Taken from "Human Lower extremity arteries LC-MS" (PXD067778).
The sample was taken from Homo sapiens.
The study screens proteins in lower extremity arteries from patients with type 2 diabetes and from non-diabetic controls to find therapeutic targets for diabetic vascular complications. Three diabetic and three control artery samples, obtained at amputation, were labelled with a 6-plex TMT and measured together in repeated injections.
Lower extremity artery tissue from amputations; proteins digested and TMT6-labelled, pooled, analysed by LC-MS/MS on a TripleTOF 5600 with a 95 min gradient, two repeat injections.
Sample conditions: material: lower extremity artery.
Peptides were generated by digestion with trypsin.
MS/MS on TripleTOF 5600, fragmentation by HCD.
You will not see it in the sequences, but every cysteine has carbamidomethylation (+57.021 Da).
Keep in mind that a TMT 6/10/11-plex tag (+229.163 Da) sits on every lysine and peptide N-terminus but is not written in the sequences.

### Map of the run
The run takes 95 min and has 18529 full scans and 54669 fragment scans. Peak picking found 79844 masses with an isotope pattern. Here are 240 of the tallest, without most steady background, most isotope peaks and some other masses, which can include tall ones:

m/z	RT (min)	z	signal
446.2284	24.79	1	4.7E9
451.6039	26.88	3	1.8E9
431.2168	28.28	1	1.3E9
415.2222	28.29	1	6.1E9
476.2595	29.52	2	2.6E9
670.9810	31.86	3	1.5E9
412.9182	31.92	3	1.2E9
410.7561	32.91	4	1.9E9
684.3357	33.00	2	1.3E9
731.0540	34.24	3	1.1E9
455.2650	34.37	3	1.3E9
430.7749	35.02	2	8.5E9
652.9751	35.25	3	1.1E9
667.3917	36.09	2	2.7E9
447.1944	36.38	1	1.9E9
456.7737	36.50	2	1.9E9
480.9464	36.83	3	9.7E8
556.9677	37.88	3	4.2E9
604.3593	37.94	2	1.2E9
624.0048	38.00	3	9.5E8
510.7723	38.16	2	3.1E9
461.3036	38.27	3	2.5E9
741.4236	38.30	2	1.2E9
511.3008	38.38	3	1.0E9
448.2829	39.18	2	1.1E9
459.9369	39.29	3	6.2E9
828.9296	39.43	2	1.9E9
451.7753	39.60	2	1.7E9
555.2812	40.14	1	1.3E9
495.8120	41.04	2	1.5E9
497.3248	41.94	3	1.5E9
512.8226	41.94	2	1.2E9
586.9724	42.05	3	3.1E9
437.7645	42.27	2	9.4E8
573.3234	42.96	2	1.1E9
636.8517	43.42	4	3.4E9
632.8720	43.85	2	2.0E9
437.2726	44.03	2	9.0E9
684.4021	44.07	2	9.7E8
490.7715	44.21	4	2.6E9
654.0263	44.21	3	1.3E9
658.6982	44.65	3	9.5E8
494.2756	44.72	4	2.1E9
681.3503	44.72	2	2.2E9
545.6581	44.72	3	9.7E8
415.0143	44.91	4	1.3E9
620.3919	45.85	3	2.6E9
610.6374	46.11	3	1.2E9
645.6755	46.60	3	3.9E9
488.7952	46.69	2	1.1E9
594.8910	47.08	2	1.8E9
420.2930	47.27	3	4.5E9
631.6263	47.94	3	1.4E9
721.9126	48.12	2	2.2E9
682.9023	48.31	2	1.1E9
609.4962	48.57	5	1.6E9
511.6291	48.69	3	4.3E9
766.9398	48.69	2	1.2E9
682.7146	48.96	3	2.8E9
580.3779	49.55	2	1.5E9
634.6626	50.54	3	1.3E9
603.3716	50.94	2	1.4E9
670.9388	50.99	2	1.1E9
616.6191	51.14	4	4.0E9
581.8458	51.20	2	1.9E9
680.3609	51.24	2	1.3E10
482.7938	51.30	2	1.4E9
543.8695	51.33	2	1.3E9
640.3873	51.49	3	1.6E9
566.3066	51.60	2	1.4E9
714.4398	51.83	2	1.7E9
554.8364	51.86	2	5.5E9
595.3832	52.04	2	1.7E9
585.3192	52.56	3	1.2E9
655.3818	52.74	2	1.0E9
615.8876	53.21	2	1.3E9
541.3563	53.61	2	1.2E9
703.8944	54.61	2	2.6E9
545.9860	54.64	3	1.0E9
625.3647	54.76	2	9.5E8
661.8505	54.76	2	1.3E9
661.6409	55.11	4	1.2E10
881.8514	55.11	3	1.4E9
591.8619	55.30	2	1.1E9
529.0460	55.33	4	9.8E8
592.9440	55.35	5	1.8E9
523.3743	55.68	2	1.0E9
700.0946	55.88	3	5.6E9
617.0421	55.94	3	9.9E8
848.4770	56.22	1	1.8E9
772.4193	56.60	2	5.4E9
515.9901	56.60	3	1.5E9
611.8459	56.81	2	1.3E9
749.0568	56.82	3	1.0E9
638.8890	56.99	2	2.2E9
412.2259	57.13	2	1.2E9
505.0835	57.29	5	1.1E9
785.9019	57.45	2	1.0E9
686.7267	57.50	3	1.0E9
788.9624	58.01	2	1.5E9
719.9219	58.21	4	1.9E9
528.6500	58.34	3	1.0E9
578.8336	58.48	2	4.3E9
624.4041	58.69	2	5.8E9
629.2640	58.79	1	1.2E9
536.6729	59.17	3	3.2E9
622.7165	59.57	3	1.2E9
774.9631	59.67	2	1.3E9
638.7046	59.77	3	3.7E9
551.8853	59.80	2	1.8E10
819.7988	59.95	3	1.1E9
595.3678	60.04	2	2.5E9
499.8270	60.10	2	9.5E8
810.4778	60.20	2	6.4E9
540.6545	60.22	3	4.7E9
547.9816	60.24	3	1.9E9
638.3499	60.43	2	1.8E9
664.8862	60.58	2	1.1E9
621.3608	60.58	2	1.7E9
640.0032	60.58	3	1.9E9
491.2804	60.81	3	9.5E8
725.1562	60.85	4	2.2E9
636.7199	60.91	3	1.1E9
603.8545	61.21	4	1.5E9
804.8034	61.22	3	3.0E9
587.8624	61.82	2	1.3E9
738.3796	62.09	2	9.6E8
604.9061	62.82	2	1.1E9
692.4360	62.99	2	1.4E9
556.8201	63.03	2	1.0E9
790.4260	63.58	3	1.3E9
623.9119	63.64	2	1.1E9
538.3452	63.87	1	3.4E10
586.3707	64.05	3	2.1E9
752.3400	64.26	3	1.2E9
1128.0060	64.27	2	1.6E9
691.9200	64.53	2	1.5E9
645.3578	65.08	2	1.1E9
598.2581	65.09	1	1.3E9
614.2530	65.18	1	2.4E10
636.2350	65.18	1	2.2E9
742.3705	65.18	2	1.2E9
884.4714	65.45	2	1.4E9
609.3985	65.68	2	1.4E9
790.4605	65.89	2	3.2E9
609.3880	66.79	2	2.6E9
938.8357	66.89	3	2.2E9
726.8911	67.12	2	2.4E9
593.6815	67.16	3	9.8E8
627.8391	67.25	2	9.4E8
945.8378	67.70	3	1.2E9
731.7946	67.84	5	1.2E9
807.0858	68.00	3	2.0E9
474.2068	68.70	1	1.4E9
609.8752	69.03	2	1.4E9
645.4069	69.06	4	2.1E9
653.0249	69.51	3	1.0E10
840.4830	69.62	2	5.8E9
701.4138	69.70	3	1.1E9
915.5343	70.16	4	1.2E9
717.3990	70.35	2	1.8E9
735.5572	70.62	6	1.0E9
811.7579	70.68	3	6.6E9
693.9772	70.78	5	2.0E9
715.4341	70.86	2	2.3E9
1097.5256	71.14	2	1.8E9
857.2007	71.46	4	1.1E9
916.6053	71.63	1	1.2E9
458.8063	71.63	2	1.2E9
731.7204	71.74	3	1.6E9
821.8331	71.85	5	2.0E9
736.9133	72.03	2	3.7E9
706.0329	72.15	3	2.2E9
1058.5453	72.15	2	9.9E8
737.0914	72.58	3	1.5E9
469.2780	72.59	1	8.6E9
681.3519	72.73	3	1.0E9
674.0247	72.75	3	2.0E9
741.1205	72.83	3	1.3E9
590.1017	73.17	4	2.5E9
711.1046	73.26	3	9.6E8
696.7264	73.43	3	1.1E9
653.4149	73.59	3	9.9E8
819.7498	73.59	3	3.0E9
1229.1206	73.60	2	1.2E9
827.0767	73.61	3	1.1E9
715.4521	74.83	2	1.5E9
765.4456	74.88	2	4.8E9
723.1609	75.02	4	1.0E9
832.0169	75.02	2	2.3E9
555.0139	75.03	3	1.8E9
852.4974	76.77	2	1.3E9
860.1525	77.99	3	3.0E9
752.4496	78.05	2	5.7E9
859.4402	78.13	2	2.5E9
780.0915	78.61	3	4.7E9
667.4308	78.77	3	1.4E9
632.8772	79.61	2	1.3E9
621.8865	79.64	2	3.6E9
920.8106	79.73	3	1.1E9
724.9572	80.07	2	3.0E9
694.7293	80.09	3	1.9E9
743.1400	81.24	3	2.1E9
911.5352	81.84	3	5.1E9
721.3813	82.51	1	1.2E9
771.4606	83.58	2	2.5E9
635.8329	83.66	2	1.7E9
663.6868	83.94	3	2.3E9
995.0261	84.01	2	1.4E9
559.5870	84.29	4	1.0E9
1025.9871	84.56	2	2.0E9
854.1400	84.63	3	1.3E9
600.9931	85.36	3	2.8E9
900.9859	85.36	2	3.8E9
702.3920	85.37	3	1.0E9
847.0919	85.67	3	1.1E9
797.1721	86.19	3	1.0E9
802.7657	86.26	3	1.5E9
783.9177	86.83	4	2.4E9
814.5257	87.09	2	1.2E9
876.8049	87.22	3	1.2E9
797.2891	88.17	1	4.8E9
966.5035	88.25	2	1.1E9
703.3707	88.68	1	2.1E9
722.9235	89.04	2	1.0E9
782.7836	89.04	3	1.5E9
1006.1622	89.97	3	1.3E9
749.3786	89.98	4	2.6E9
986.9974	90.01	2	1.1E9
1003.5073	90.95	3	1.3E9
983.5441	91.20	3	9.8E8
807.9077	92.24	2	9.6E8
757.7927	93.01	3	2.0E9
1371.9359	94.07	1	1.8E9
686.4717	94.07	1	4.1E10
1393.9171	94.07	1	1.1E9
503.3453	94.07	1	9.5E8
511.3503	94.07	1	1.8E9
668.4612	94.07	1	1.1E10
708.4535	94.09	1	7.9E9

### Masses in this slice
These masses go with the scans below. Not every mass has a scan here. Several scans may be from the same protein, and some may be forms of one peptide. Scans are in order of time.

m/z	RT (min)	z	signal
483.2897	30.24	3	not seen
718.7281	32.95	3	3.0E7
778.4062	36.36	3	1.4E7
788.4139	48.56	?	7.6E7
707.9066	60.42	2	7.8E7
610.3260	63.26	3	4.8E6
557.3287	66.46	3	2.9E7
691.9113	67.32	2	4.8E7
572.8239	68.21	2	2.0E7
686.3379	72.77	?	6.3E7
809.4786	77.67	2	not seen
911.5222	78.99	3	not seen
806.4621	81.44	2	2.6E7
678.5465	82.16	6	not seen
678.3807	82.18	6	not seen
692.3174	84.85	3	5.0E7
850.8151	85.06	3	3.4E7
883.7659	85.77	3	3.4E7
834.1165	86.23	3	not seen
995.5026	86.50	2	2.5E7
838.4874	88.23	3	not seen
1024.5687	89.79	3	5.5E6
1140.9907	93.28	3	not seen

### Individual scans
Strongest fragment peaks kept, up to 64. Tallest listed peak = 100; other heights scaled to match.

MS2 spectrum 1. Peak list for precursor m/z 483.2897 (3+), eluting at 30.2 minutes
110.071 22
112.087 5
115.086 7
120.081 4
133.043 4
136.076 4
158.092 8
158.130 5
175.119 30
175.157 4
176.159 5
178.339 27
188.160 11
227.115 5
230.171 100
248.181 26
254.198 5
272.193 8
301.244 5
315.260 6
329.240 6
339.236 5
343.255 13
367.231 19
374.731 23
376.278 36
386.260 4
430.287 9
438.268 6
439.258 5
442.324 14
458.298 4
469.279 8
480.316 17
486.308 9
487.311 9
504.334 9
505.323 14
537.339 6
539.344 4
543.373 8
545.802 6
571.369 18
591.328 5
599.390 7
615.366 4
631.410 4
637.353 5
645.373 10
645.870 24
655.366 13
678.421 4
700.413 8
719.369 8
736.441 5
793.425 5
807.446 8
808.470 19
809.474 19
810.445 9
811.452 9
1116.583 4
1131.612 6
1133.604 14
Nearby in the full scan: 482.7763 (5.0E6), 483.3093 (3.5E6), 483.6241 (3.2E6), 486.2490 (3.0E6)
Peak annotations:
112.09 imm. R-NH3
230.17 cleaved tag
315.26 a1
343.26 b1
374.73 y4^2
376.28 y1
439.26 y5^2
442.32 b2
487.31 y2-H2O
505.32 y2
543.37 a3
571.37 b3
700.41 b4
Peptide call: LVEESREK
Estimated probability: 99%
From: Ras suppressor protein 1 (RSU1, Q15404)

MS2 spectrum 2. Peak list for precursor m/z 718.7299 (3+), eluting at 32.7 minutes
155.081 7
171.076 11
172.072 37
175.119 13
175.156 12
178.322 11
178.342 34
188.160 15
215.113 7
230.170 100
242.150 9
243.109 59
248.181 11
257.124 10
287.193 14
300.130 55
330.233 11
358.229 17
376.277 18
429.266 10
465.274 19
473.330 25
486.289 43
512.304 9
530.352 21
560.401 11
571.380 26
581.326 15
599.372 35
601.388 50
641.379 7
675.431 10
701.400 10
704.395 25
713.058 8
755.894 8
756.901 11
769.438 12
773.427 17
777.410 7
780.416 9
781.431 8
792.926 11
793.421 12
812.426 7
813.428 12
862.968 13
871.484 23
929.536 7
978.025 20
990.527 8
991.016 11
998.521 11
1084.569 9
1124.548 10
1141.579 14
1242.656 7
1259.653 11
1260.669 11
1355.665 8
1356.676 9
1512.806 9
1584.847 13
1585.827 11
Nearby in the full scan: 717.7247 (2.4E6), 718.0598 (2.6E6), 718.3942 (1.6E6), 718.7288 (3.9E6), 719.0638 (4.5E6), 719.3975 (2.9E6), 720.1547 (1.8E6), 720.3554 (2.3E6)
Peak annotations:
230.17 cleaved tag
287.19 b1
330.23 a2
358.23 b2
376.28 y1
473.33 y2
512.30 b4
530.35 y3
601.39 y4
713.06 p-NH3^3
777.41 b14^2
Peptide call: GAPGNRGFPGQDGLAGPK
Estimated probability: 70%
From: Collagen alpha-1(II) chain (COL2A1, P02458), if the peptide is right

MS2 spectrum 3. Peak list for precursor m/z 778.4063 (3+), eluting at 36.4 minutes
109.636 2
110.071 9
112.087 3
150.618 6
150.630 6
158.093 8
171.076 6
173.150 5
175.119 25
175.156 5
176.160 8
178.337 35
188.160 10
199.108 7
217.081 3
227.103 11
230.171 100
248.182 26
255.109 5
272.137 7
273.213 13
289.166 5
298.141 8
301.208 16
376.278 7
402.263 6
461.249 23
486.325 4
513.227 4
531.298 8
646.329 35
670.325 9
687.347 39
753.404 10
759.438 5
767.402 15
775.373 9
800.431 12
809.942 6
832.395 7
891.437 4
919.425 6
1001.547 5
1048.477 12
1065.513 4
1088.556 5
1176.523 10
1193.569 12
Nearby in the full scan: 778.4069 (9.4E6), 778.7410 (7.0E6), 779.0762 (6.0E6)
Peak annotations:
112.09 imm. R-NH3
158.09 y1-NH3
175.12 y1
199.11 int PE-CO
227.10 int PE
230.17 cleaved tag
272.14 y2-NH3
273.21 a1
289.17 y2
298.14 int PEA
301.21 b1
402.26 b2
461.25 y4
486.33 int QK
531.30 b3
646.33 b4
670.33 y6-NH3
687.35 y6
767.40 b10^2
775.37 b5
800.43 y7
832.40 b6
891.44 a7
919.43 b7
1048.48 b8
1176.52 b9
Peptide call: ATEDEGSEQKIPEATNR
Estimated probability: 99%
From: Antithrombin-III (SERPINC1, P01008)

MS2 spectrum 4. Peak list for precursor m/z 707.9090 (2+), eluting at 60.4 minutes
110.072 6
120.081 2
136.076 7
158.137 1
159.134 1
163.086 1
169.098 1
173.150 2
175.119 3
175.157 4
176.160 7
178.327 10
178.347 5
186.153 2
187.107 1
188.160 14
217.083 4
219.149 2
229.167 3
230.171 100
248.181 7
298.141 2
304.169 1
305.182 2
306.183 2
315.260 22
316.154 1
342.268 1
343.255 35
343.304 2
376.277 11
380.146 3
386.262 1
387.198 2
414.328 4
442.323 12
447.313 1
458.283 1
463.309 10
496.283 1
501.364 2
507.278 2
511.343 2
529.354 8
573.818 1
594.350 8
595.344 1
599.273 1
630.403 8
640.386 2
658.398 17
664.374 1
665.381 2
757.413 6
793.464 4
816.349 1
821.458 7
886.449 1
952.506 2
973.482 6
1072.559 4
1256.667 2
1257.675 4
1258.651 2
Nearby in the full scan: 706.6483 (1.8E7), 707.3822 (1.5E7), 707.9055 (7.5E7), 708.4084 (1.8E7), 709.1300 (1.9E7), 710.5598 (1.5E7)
Peak annotations:
136.08 imm. Y
169.10 int VS-H2O
187.11 int VS
217.08 int SE
230.17 cleaved tag
315.26 a1
343.26 b1
376.28 y1
380.15 int SEY
414.33 a2
442.32 b2
463.31 y2
501.36 a3
511.34 b3-H2O
529.35 b3
594.35 y3
630.40 a4
640.39 b4-H2O
658.40 b4
757.41 y4
793.46 a5
821.46 b5
886.45 y5
952.51 b6
973.48 y6
1072.56 y7
Peptide call: LVSEYMSK
Estimated probability: 99%
From: Alcohol dehydrogenase class-3 (ADH5, P11766)

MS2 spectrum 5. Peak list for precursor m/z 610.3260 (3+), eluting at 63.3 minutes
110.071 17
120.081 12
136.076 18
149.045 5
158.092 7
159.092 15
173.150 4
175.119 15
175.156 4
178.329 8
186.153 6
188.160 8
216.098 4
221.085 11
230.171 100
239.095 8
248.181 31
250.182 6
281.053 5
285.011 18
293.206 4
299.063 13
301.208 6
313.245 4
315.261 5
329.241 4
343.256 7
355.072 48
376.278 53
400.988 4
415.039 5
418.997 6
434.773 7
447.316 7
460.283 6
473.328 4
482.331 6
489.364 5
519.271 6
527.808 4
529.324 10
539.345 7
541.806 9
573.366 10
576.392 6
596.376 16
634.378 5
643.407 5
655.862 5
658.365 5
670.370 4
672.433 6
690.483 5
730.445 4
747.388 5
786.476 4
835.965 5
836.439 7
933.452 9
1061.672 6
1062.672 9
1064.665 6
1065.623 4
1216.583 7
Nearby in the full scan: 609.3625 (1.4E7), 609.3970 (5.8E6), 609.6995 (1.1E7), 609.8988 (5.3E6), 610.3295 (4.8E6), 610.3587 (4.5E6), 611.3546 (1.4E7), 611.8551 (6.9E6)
Peak annotations:
158.09 y1-NH3
159.09 imm. W
175.12 y1
230.17 cleaved tag
250.18 b2^2
315.26 a1
343.26 b1
482.33 b2-NH3
519.27 y4
541.81 b7^2
596.38 b3-NH3
655.86 b9^2
747.39 y6
933.45 y8
1216.58 y10
Peptide call: IRNPWGEVEWTGR
Estimated probability: 99%
From: Calpain-2 catalytic subunit (CAPN2, P17655)

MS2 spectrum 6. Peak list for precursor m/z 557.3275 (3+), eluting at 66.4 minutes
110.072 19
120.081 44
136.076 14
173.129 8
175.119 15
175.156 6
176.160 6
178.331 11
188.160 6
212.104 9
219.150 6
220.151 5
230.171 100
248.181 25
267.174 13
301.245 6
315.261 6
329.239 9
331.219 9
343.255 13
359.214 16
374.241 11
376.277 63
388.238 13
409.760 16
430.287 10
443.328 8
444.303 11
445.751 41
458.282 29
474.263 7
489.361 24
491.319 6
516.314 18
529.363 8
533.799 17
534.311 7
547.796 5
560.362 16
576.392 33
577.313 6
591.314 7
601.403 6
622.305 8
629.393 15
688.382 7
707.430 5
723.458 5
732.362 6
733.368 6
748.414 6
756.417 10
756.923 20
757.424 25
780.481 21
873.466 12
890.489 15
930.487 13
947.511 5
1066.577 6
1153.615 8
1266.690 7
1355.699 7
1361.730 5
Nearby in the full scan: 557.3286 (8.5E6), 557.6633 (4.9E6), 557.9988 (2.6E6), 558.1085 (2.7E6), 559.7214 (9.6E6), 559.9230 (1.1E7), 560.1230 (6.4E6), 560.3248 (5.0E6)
Peak annotations:
120.08 imm. F
230.17 cleaved tag
267.17 b2^2
376.28 y1
388.24 b4^2
445.75 b5^2
474.26 b6^2
489.36 y2
516.31 b2-NH3
547.80 b7^2
576.39 y3
591.31 b8^2
629.39 b3-NH3
723.46 y4
780.48 y5
873.47 b5-NH3
890.49 b5
930.49 b6-NH3
947.51 b6
Peptide call: FRIEDGFSLK
Estimated probability: 99%
From: Antithrombin-III (SERPINC1, P01008)

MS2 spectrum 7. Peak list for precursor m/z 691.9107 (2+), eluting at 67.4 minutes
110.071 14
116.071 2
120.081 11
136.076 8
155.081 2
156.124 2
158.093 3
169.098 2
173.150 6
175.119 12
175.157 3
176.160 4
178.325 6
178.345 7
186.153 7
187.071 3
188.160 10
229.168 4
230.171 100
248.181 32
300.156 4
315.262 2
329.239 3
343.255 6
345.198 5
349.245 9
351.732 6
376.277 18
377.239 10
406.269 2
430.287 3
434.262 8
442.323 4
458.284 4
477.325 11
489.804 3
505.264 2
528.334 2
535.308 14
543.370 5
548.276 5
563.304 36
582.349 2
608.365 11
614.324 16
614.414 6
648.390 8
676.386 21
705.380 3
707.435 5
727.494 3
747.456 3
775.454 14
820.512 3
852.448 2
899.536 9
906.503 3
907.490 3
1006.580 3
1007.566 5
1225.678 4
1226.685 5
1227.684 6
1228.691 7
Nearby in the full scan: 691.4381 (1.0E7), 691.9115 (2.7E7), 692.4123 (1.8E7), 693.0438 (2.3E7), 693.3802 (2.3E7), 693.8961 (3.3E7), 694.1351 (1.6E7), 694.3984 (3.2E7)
Peak annotations:
120.08 imm. F
230.17 cleaved tag
300.16 int GEL
349.25 a1
376.28 y1
377.24 b1
406.27 a2
434.26 b2
477.33 y2
535.31 a3
563.30 b3
608.37 y3
648.39 a4
676.39 b4
707.44 y4
775.45 b5
820.51 y5
906.50 b6
1006.58 y7
Peptide call: FGELVMTK
Estimated probability: 99%
From: Trifunctional enzyme subunit alpha, mitochondrial (HADHA, P40939)

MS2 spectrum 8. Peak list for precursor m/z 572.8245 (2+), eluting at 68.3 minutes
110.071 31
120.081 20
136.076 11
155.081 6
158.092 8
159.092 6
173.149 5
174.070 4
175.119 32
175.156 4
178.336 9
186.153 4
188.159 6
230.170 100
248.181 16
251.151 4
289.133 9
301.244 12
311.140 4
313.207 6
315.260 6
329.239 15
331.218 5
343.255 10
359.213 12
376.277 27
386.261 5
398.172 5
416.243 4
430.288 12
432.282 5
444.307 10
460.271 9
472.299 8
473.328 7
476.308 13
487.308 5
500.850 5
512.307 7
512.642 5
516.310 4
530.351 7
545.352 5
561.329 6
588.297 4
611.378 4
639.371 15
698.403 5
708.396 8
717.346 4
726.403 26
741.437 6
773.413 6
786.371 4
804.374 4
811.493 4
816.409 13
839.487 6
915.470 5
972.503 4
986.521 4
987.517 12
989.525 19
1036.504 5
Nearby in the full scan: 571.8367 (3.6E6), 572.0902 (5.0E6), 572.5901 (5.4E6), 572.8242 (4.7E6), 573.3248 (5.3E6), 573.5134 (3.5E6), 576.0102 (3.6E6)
Peak annotations:
120.08 imm. F
136.08 imm. Y
158.09 y1-NH3
175.12 y1
230.17 cleaved tag
289.13 y2-NH3
301.24 a1
329.24 b1
398.17 int FYS
476.31 b2
611.38 a3
639.37 b3
708.40 b4-H2O
726.40 b4
811.49 a5
816.41 y6
839.49 b5
Peptide call: VFYSLMR
Estimated probability: 99%
From: Epoxide hydrolase 1 (EPHX1, P07099)

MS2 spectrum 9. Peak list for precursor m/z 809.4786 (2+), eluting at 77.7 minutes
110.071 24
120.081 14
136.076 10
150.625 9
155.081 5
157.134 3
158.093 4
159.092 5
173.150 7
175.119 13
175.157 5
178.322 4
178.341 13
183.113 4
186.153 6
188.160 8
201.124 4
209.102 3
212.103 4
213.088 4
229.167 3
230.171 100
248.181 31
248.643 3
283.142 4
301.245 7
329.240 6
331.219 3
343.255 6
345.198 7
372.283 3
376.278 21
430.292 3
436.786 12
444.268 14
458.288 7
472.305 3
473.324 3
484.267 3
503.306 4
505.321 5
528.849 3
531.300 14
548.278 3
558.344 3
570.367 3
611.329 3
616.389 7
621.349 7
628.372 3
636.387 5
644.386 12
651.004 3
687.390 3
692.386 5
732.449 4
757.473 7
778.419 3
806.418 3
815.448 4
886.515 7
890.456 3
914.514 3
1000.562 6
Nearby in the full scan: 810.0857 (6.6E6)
Peak annotations:
230.17 cleaved tag
301.25 a1
329.24 b1
376.28 y1
444.27 b2
503.31 a3
505.32 y2
531.30 b3
616.39 a4
644.39 b4
732.45 y4
757.47 b5
886.52 b6
1000.56 b7
Peptide call: VDSLLENLEK
Estimated probability: 99%
From: Heterogeneous nuclear ribonucleoproteins C1/C2 (HNRNPC, P07910) (or a close relative)

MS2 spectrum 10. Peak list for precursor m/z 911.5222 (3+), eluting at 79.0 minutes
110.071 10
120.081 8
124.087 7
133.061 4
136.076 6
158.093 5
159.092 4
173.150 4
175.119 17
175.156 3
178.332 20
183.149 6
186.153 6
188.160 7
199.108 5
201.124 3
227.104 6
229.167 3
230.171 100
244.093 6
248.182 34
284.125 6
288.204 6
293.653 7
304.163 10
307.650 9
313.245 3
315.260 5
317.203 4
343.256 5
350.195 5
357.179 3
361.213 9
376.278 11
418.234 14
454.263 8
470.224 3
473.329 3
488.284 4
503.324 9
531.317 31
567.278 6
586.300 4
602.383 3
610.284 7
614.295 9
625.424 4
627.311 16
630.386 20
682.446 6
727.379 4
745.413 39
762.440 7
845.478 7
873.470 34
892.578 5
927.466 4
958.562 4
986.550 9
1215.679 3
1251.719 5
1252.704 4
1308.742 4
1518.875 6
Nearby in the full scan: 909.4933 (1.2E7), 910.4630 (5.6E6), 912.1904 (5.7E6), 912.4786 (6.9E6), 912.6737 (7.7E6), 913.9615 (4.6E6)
Peak annotations:
158.09 y1-NH3
175.12 y1
230.17 cleaved tag
304.16 y2
357.18 int DQL
361.21 b1
418.23 b2
503.32 a3
531.32 b3
610.28 y5-NH3
625.42 int PGLK
627.31 y5
630.39 b4
745.41 b5
845.48 a6
873.47 b6
958.56 a7
986.55 b7
1251.72 y9
1308.74 y10
1518.88 y12
Peptide call: MGLVDQLVEPLGPGLKPPEER
Estimated probability: 99%
From: Trifunctional enzyme subunit alpha, mitochondrial (HADHA, P40939)

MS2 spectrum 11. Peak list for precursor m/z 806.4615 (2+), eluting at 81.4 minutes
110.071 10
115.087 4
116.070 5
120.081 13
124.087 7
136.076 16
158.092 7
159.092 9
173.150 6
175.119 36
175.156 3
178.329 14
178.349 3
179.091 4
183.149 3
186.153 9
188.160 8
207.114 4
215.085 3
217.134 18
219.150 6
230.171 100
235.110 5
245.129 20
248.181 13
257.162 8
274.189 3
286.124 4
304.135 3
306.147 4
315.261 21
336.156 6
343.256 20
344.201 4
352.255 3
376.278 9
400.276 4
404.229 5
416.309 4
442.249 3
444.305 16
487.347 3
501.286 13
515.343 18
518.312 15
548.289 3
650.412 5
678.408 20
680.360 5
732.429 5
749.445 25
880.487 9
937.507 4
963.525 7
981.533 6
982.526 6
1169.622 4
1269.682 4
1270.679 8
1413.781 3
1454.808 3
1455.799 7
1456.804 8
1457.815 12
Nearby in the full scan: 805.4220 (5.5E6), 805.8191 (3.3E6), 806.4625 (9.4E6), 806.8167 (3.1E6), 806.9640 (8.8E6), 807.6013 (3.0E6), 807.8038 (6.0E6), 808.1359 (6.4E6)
Peak annotations:
120.08 imm. F
136.08 imm. Y
158.09 y1-NH3
175.12 y1
207.11 int AY-CO
217.13 int PF-CO
230.17 cleaved tag
235.11 int AY
245.13 int PF
257.16 y2-NH3
274.19 y2
286.12 int AMT-H2O
304.14 int AMT
306.15 int AYA
315.26 a1
336.16 int TAY
343.26 b1
344.20 int PFV
404.23 y3-NH3
416.31 a2
444.31 b2
487.35 a3
501.29 y4-NH3
515.34 b3
518.31 y4
650.41 a4
678.41 b4
749.45 b5
880.49 b6
963.53 b7-H2O
981.53 b7
1269.68 y11
Peptide call: LTAYAMTIPFVR
Estimated probability: 99%
From: Trifunctional enzyme subunit alpha, mitochondrial (HADHA, P40939)

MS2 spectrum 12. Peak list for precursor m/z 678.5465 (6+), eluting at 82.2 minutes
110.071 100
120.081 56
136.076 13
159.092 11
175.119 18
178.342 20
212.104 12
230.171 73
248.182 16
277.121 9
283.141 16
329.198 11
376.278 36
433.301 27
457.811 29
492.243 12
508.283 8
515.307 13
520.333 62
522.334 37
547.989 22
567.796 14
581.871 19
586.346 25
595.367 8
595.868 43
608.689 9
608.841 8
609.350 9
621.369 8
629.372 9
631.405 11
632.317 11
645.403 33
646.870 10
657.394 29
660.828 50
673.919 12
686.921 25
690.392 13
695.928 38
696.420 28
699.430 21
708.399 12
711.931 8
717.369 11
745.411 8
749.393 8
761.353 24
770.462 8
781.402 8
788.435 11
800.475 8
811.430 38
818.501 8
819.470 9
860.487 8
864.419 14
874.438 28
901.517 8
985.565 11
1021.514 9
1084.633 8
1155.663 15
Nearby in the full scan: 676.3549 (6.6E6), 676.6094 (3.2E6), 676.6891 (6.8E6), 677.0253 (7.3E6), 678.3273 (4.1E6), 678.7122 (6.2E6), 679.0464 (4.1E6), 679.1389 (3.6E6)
Peak annotations:
110.07 imm. H
120.08 imm. F
230.17 cleaved tag
277.12 int EF
329.20 y4^2
376.28 y1
433.30 y2
457.81 b4^2
520.33 y3
522.33 b5^2
547.99 b10^3
595.87 b6^2
645.40 b7^2
657.39 y4
686.92 b8-H2O^2
695.93 b8^2
788.44 y5
860.49 y11^2
901.52 y6
Peptide call: IKVDEFVTHNLSFDEINKAFELMHSGK picked at isotope +1
Estimated probability: 95%
From: Alcohol dehydrogenase class-3 (ADH5, P11766)

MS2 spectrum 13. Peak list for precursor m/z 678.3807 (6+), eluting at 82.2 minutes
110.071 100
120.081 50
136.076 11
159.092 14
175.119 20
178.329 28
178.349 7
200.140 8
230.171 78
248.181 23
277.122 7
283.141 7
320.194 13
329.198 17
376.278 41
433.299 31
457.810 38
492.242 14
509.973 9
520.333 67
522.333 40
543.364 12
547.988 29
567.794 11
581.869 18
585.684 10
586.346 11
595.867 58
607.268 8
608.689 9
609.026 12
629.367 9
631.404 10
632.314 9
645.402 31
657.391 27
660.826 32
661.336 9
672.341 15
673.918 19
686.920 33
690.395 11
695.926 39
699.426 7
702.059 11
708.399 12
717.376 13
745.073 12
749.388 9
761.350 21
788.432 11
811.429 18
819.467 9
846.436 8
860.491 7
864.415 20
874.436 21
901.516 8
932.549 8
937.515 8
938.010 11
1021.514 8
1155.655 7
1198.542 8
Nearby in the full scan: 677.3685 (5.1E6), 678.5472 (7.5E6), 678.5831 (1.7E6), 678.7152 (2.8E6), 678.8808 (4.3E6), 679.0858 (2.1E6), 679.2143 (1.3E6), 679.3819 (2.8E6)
Peak annotations:
110.07 imm. H
120.08 imm. F
230.17 cleaved tag
277.12 int EF
320.19 y4-H2O^2
329.20 y4^2
376.28 y1
433.30 y2
457.81 b4^2
509.97 b9^3
520.33 y3
522.33 b5^2
547.99 b10^3
585.68 b11^3
595.87 b6^2
645.40 b7^2
657.39 y4
686.92 b8-H2O^2
695.93 b8^2
702.06 b14^3
745.07 b15^3
788.43 y5
860.49 y11^2
901.52 y6
Peptide call: IKVDEFVTHNLSFDEINKAFELMHSGK
Estimated probability: 99%
From: Alcohol dehydrogenase class-3 (ADH5, P11766)

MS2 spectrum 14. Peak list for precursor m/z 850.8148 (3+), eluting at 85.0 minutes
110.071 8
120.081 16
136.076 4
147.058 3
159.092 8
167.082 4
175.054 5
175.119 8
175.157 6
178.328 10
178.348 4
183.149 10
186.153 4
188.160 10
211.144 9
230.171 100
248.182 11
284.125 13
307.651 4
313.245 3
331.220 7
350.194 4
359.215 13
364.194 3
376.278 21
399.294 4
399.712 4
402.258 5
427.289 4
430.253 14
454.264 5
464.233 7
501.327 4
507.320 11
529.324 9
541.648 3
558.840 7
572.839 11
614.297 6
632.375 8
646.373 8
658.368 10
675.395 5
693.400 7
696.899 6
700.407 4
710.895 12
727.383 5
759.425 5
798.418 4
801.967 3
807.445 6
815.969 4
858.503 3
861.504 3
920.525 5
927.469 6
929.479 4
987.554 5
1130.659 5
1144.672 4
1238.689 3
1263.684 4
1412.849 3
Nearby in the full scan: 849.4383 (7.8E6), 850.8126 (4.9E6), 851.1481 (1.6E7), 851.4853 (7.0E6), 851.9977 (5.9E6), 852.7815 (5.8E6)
Peak annotations:
120.08 imm. F
159.09 imm. W
230.17 cleaved tag
331.22 a1
359.22 b1
376.28 y1
402.26 a2
430.25 b2
501.33 a3
507.32 y2
529.32 b3
572.84 b6^2
646.37 b7^2
658.37 b4
693.40 y3
710.90 b8^2
759.43 b9^2
807.45 y4
815.97 b10^2
920.53 y5
1130.66 y7
1144.67 b6
Peptide call: EAVEKEFEPLLNWMK
Estimated probability: 99%
From: Endoplasmin (HSP90B1, P14625)

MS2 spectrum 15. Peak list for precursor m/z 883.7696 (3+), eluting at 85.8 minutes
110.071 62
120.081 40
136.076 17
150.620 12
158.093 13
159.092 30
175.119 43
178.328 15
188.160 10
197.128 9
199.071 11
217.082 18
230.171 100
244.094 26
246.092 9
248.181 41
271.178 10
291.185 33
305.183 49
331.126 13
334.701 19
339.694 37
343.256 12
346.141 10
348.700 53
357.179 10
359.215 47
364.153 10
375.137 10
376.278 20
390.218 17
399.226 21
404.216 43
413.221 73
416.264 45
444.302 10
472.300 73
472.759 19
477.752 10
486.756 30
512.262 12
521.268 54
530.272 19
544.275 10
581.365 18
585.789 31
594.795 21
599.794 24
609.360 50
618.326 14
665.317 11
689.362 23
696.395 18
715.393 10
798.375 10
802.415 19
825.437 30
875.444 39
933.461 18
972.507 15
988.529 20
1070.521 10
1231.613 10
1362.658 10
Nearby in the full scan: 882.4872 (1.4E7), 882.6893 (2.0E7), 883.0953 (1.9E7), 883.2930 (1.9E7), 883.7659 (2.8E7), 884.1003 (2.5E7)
Peak annotations:
110.07 imm. H
120.08 imm. F
158.09 y1-NH3
159.09 imm. W
175.12 y1
199.07 int SE-H2O
217.08 int SE
230.17 cleaved tag
244.09 int NE
246.09 int MN
271.18 y2-NH3
305.18 b3^2
331.13 int SDQ
339.69 b4-H2O^2
346.14 int SEF-H2O
348.70 b4^2
357.18 int NEI
359.22 b1
364.15 int SEF
375.14 int MNE
404.22 b5-H2O^2
413.22 b5^2
416.26 y3
444.30 a2
472.30 b2
477.75 b6-H2O^2
486.76 b6^2
521.27 b7-H2O^2
530.27 b7^2
581.37 a3
585.79 b8-H2O^2
594.80 b8^2
609.36 b3
618.33 y5
689.36 y6
696.40 b4
825.44 b5
875.44 y7
972.51 b6
988.53 y8
1231.61 y10
1362.66 y11
Peptide call: ELHSEFSEVMNEIWASDQIR
Estimated probability: 99%
From: Trifunctional enzyme subunit alpha, mitochondrial (HADHA, P40939)

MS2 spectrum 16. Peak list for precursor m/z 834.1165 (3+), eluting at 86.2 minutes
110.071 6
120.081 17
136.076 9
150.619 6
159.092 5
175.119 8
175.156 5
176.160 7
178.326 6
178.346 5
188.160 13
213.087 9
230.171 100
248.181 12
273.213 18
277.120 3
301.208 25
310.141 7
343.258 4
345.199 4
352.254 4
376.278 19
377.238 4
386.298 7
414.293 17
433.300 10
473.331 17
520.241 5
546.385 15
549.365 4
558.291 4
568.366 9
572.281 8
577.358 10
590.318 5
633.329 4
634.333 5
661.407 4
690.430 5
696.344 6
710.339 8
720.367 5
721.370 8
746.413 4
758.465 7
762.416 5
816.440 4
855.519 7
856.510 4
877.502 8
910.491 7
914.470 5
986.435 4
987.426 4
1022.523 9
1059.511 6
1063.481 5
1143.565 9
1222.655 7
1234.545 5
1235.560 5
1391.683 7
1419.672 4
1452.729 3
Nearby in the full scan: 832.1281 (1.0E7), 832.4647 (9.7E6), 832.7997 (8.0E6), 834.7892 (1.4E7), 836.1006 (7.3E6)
Peak annotations:
120.08 imm. F
136.08 imm. Y
230.17 cleaved tag
273.21 a1
301.21 b1
310.14 int PPD
376.28 y1
386.30 a2
414.29 b2
433.30 y2
546.39 y3
549.37 a3
577.36 b3
661.41 y4
758.47 y5
855.52 y6
1143.57 b8
1419.67 b10
Peptide call: ALYLSDNDFEILPPDIGK, carrying a sodium ion in place of a proton (+21.982 Da) at an undetermined site
Estimated probability: 90%
From: Ras suppressor protein 1 (RSU1, Q15404)

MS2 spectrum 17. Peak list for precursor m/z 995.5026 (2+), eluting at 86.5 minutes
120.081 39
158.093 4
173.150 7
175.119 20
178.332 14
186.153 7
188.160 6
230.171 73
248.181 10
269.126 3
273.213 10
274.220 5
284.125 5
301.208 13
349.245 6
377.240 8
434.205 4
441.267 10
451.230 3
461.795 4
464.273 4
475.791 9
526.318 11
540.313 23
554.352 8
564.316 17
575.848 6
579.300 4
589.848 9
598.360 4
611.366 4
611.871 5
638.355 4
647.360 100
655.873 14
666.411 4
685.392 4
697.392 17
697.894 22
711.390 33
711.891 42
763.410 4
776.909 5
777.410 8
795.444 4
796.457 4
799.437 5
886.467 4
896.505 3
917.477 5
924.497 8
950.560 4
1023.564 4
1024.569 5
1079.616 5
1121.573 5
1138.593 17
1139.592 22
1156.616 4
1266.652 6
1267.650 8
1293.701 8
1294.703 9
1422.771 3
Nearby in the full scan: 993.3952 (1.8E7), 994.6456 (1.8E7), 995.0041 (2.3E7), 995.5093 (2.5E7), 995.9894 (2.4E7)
Peak annotations:
120.08 imm. F
158.09 y1-NH3
175.12 y1
230.17 cleaved tag
273.21 a1
301.21 b1
434.21 y3-NH3
451.23 y3
564.32 y4
763.41 b5
Peptide call: AMSIMNSFVTDIFER
Estimated probability: 90%
From: Histone H2B type 1-A (H2BC1, Q96A08)

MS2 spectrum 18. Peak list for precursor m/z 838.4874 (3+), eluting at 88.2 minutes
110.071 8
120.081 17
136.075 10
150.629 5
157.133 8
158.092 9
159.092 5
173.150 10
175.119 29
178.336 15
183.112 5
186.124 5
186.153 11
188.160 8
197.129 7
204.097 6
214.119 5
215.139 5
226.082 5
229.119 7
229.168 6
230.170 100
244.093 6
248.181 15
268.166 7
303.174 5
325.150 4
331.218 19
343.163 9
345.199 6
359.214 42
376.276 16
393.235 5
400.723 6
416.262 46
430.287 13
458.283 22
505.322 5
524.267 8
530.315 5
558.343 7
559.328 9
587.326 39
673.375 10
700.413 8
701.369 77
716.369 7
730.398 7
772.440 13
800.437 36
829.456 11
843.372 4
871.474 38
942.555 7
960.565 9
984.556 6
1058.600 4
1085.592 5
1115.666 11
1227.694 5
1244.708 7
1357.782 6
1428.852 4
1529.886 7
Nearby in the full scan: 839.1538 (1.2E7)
Peak annotations:
158.09 y1-NH3
175.12 y1
186.12 int NV-CO
197.13 int IT-H2O
214.12 int NV
215.14 int IT
226.08 int EN-H2O
229.12 int VE
230.17 cleaved tag
244.09 int EN
303.17 y3
325.15 int VEN-H2O
331.22 a1
343.16 int VEN
359.21 b1
416.26 y4
430.29 a2
458.28 b2
530.32 int KGD
558.34 y9^2
559.33 a3
587.33 b3
673.38 a4
701.37 b4
772.44 a5
800.44 b5
871.47 b6
984.56 b7
1085.59 b8
1115.67 y9
1227.69 y10-NH3
1244.71 y10
1428.85 y12
1529.89 y13
Peptide call: EVENVAITALEGLKGDLAGR
Estimated probability: 99%
From: Creatine kinase S-type, mitochondrial (CKMT2, P17540)

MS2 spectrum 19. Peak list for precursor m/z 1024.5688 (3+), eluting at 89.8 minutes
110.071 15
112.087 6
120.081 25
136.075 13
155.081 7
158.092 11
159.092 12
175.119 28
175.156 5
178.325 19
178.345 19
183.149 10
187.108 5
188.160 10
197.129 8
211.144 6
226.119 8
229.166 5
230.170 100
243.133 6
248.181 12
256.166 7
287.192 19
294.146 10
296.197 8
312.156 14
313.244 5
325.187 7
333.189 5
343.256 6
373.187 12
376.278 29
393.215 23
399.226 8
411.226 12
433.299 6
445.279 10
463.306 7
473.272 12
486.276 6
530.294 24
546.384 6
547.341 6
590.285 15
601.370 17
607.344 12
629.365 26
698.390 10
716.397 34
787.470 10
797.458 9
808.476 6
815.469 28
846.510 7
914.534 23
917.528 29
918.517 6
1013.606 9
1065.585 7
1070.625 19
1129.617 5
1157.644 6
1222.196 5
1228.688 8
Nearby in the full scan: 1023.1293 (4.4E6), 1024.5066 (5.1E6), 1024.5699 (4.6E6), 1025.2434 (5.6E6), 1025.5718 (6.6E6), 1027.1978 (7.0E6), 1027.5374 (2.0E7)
Peak annotations:
112.09 imm. R-NH3
120.08 imm. F
158.09 y1-NH3
159.09 imm. W
175.12 y1
187.11 int VS
230.17 cleaved tag
243.13 int EI
256.17 int VVG
287.19 b1
333.19 y3
373.19 int PFQ
445.28 a2
473.27 b2
486.28 int PFQL
530.29 b3
601.37 a4
629.37 b4
698.39 b5-H2O
716.40 b5
787.47 a6
797.46 b6-H2O
815.47 b6
914.53 b7
917.53 y8
1013.61 b8
1070.63 b9
1157.64 y10-NH3
1228.69 y11-NH3
Peptide call: GWGVSVVVGVAASGEEIATRPFQLVTGR
Estimated probability: 90%
From: Alcohol dehydrogenase class-3 (ADH5, P11766)

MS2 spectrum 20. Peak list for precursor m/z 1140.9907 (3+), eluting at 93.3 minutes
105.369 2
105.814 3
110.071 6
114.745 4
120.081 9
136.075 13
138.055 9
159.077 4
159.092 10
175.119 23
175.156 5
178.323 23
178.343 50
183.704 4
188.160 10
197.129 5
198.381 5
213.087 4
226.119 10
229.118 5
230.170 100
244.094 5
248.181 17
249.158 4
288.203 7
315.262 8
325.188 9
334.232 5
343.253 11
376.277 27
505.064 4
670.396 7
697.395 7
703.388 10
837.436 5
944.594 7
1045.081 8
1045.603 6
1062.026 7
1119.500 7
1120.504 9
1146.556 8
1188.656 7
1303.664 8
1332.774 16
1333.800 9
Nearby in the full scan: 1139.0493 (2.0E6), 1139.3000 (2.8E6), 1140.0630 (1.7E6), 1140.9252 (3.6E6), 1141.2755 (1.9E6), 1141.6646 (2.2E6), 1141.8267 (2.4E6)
Peak annotations:
120.08 imm. F
175.12 y1
230.17 cleaved tag
288.20 y2
315.26 a1
343.25 b1
837.44 y7
944.59 b4
1045.08 b12^2
1188.66 b6
1303.66 b7
1332.77 y12
Peptide call: IKEDEDDKTVLDLAVVLFETATLR
Estimated probability: 90%
From: Endoplasmin (HSP90B1, P14625)

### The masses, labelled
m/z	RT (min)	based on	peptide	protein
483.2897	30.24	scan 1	LVEESREK	RSU1
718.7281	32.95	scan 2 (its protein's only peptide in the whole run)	GAPGNRGFPGQDGLAGPK (uncertain)	COL2A1, if the peptide is right (rests on one peptide)
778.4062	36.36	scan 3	ATEDEGSEQKIPEATNR	SERPINC1
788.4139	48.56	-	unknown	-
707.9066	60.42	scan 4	LVSEYMSK	ADH5
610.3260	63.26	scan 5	IRNPWGEVEWTGR	CAPN2
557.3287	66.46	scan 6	FRIEDGFSLK	SERPINC1
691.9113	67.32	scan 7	FGELVMTK	HADHA
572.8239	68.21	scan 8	VFYSLMR	EPHX1
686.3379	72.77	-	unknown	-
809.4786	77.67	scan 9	VDSLLENLEK	HNRNPC (or a close relative)
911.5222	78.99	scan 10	MGLVDQLVEPLGPGLKPPEER	HADHA
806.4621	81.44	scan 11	LTAYAMTIPFVR	HADHA
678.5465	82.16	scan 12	IKVDEFVTHNLSFDEINKAFELMHSGK picked at isotope +1	ADH5
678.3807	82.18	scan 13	IKVDEFVTHNLSFDEINKAFELMHSGK	ADH5
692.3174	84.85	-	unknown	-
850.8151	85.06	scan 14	EAVEKEFEPLLNWMK	HSP90B1
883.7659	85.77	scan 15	ELHSEFSEVMNEIWASDQIR	HADHA
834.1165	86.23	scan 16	ALYLSDNDFEILPPDIGK with a sodium ion in place of a proton (+21.982 Da); the site is not settled	RSU1
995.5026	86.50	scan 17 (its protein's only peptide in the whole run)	AMSIMNSFVTDIFER	H2BC1 (rests on one peptide)
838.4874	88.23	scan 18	EVENVAITALEGLKGDLAGR	CKMT2
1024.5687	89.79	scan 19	GWGVSVVVGVAASGEEIATRPFQLVTGR	ADH5
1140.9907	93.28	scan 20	IKEDEDDKTVLDLAVVLFETATLR	HSP90B1

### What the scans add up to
- Scans 1 and 16: 2 peptides of Ras suppressor protein 1 (RSU1, Q15404). These scans cover residues 8-15 and 138-155 of its 277 residues.
- Scans 3 and 6: 2 peptides of Antithrombin-III (SERPINC1, P01008). These scans cover residues 62-78 and 355-364 of its 464 residues.
- Scans 4, 12, 13 and 19: 3 peptides of Alcohol dehydrogenase class-3 (ADH5, P11766). These scans cover residues 285-312, 331-338 and 340-366 of its 374 residues.
- Scans 7, 10, 11 and 15: 4 peptides of Trifunctional enzyme subunit alpha, mitochondrial (HADHA, P40939). These scans cover residues 67-86, 215-235, 268-279 and 327-334 of its 763 residues.
- Scans 14 and 20: 2 peptides of Endoplasmin (HSP90B1, P14625). These scans cover residues 609-623 and 701-724 of its 803 residues.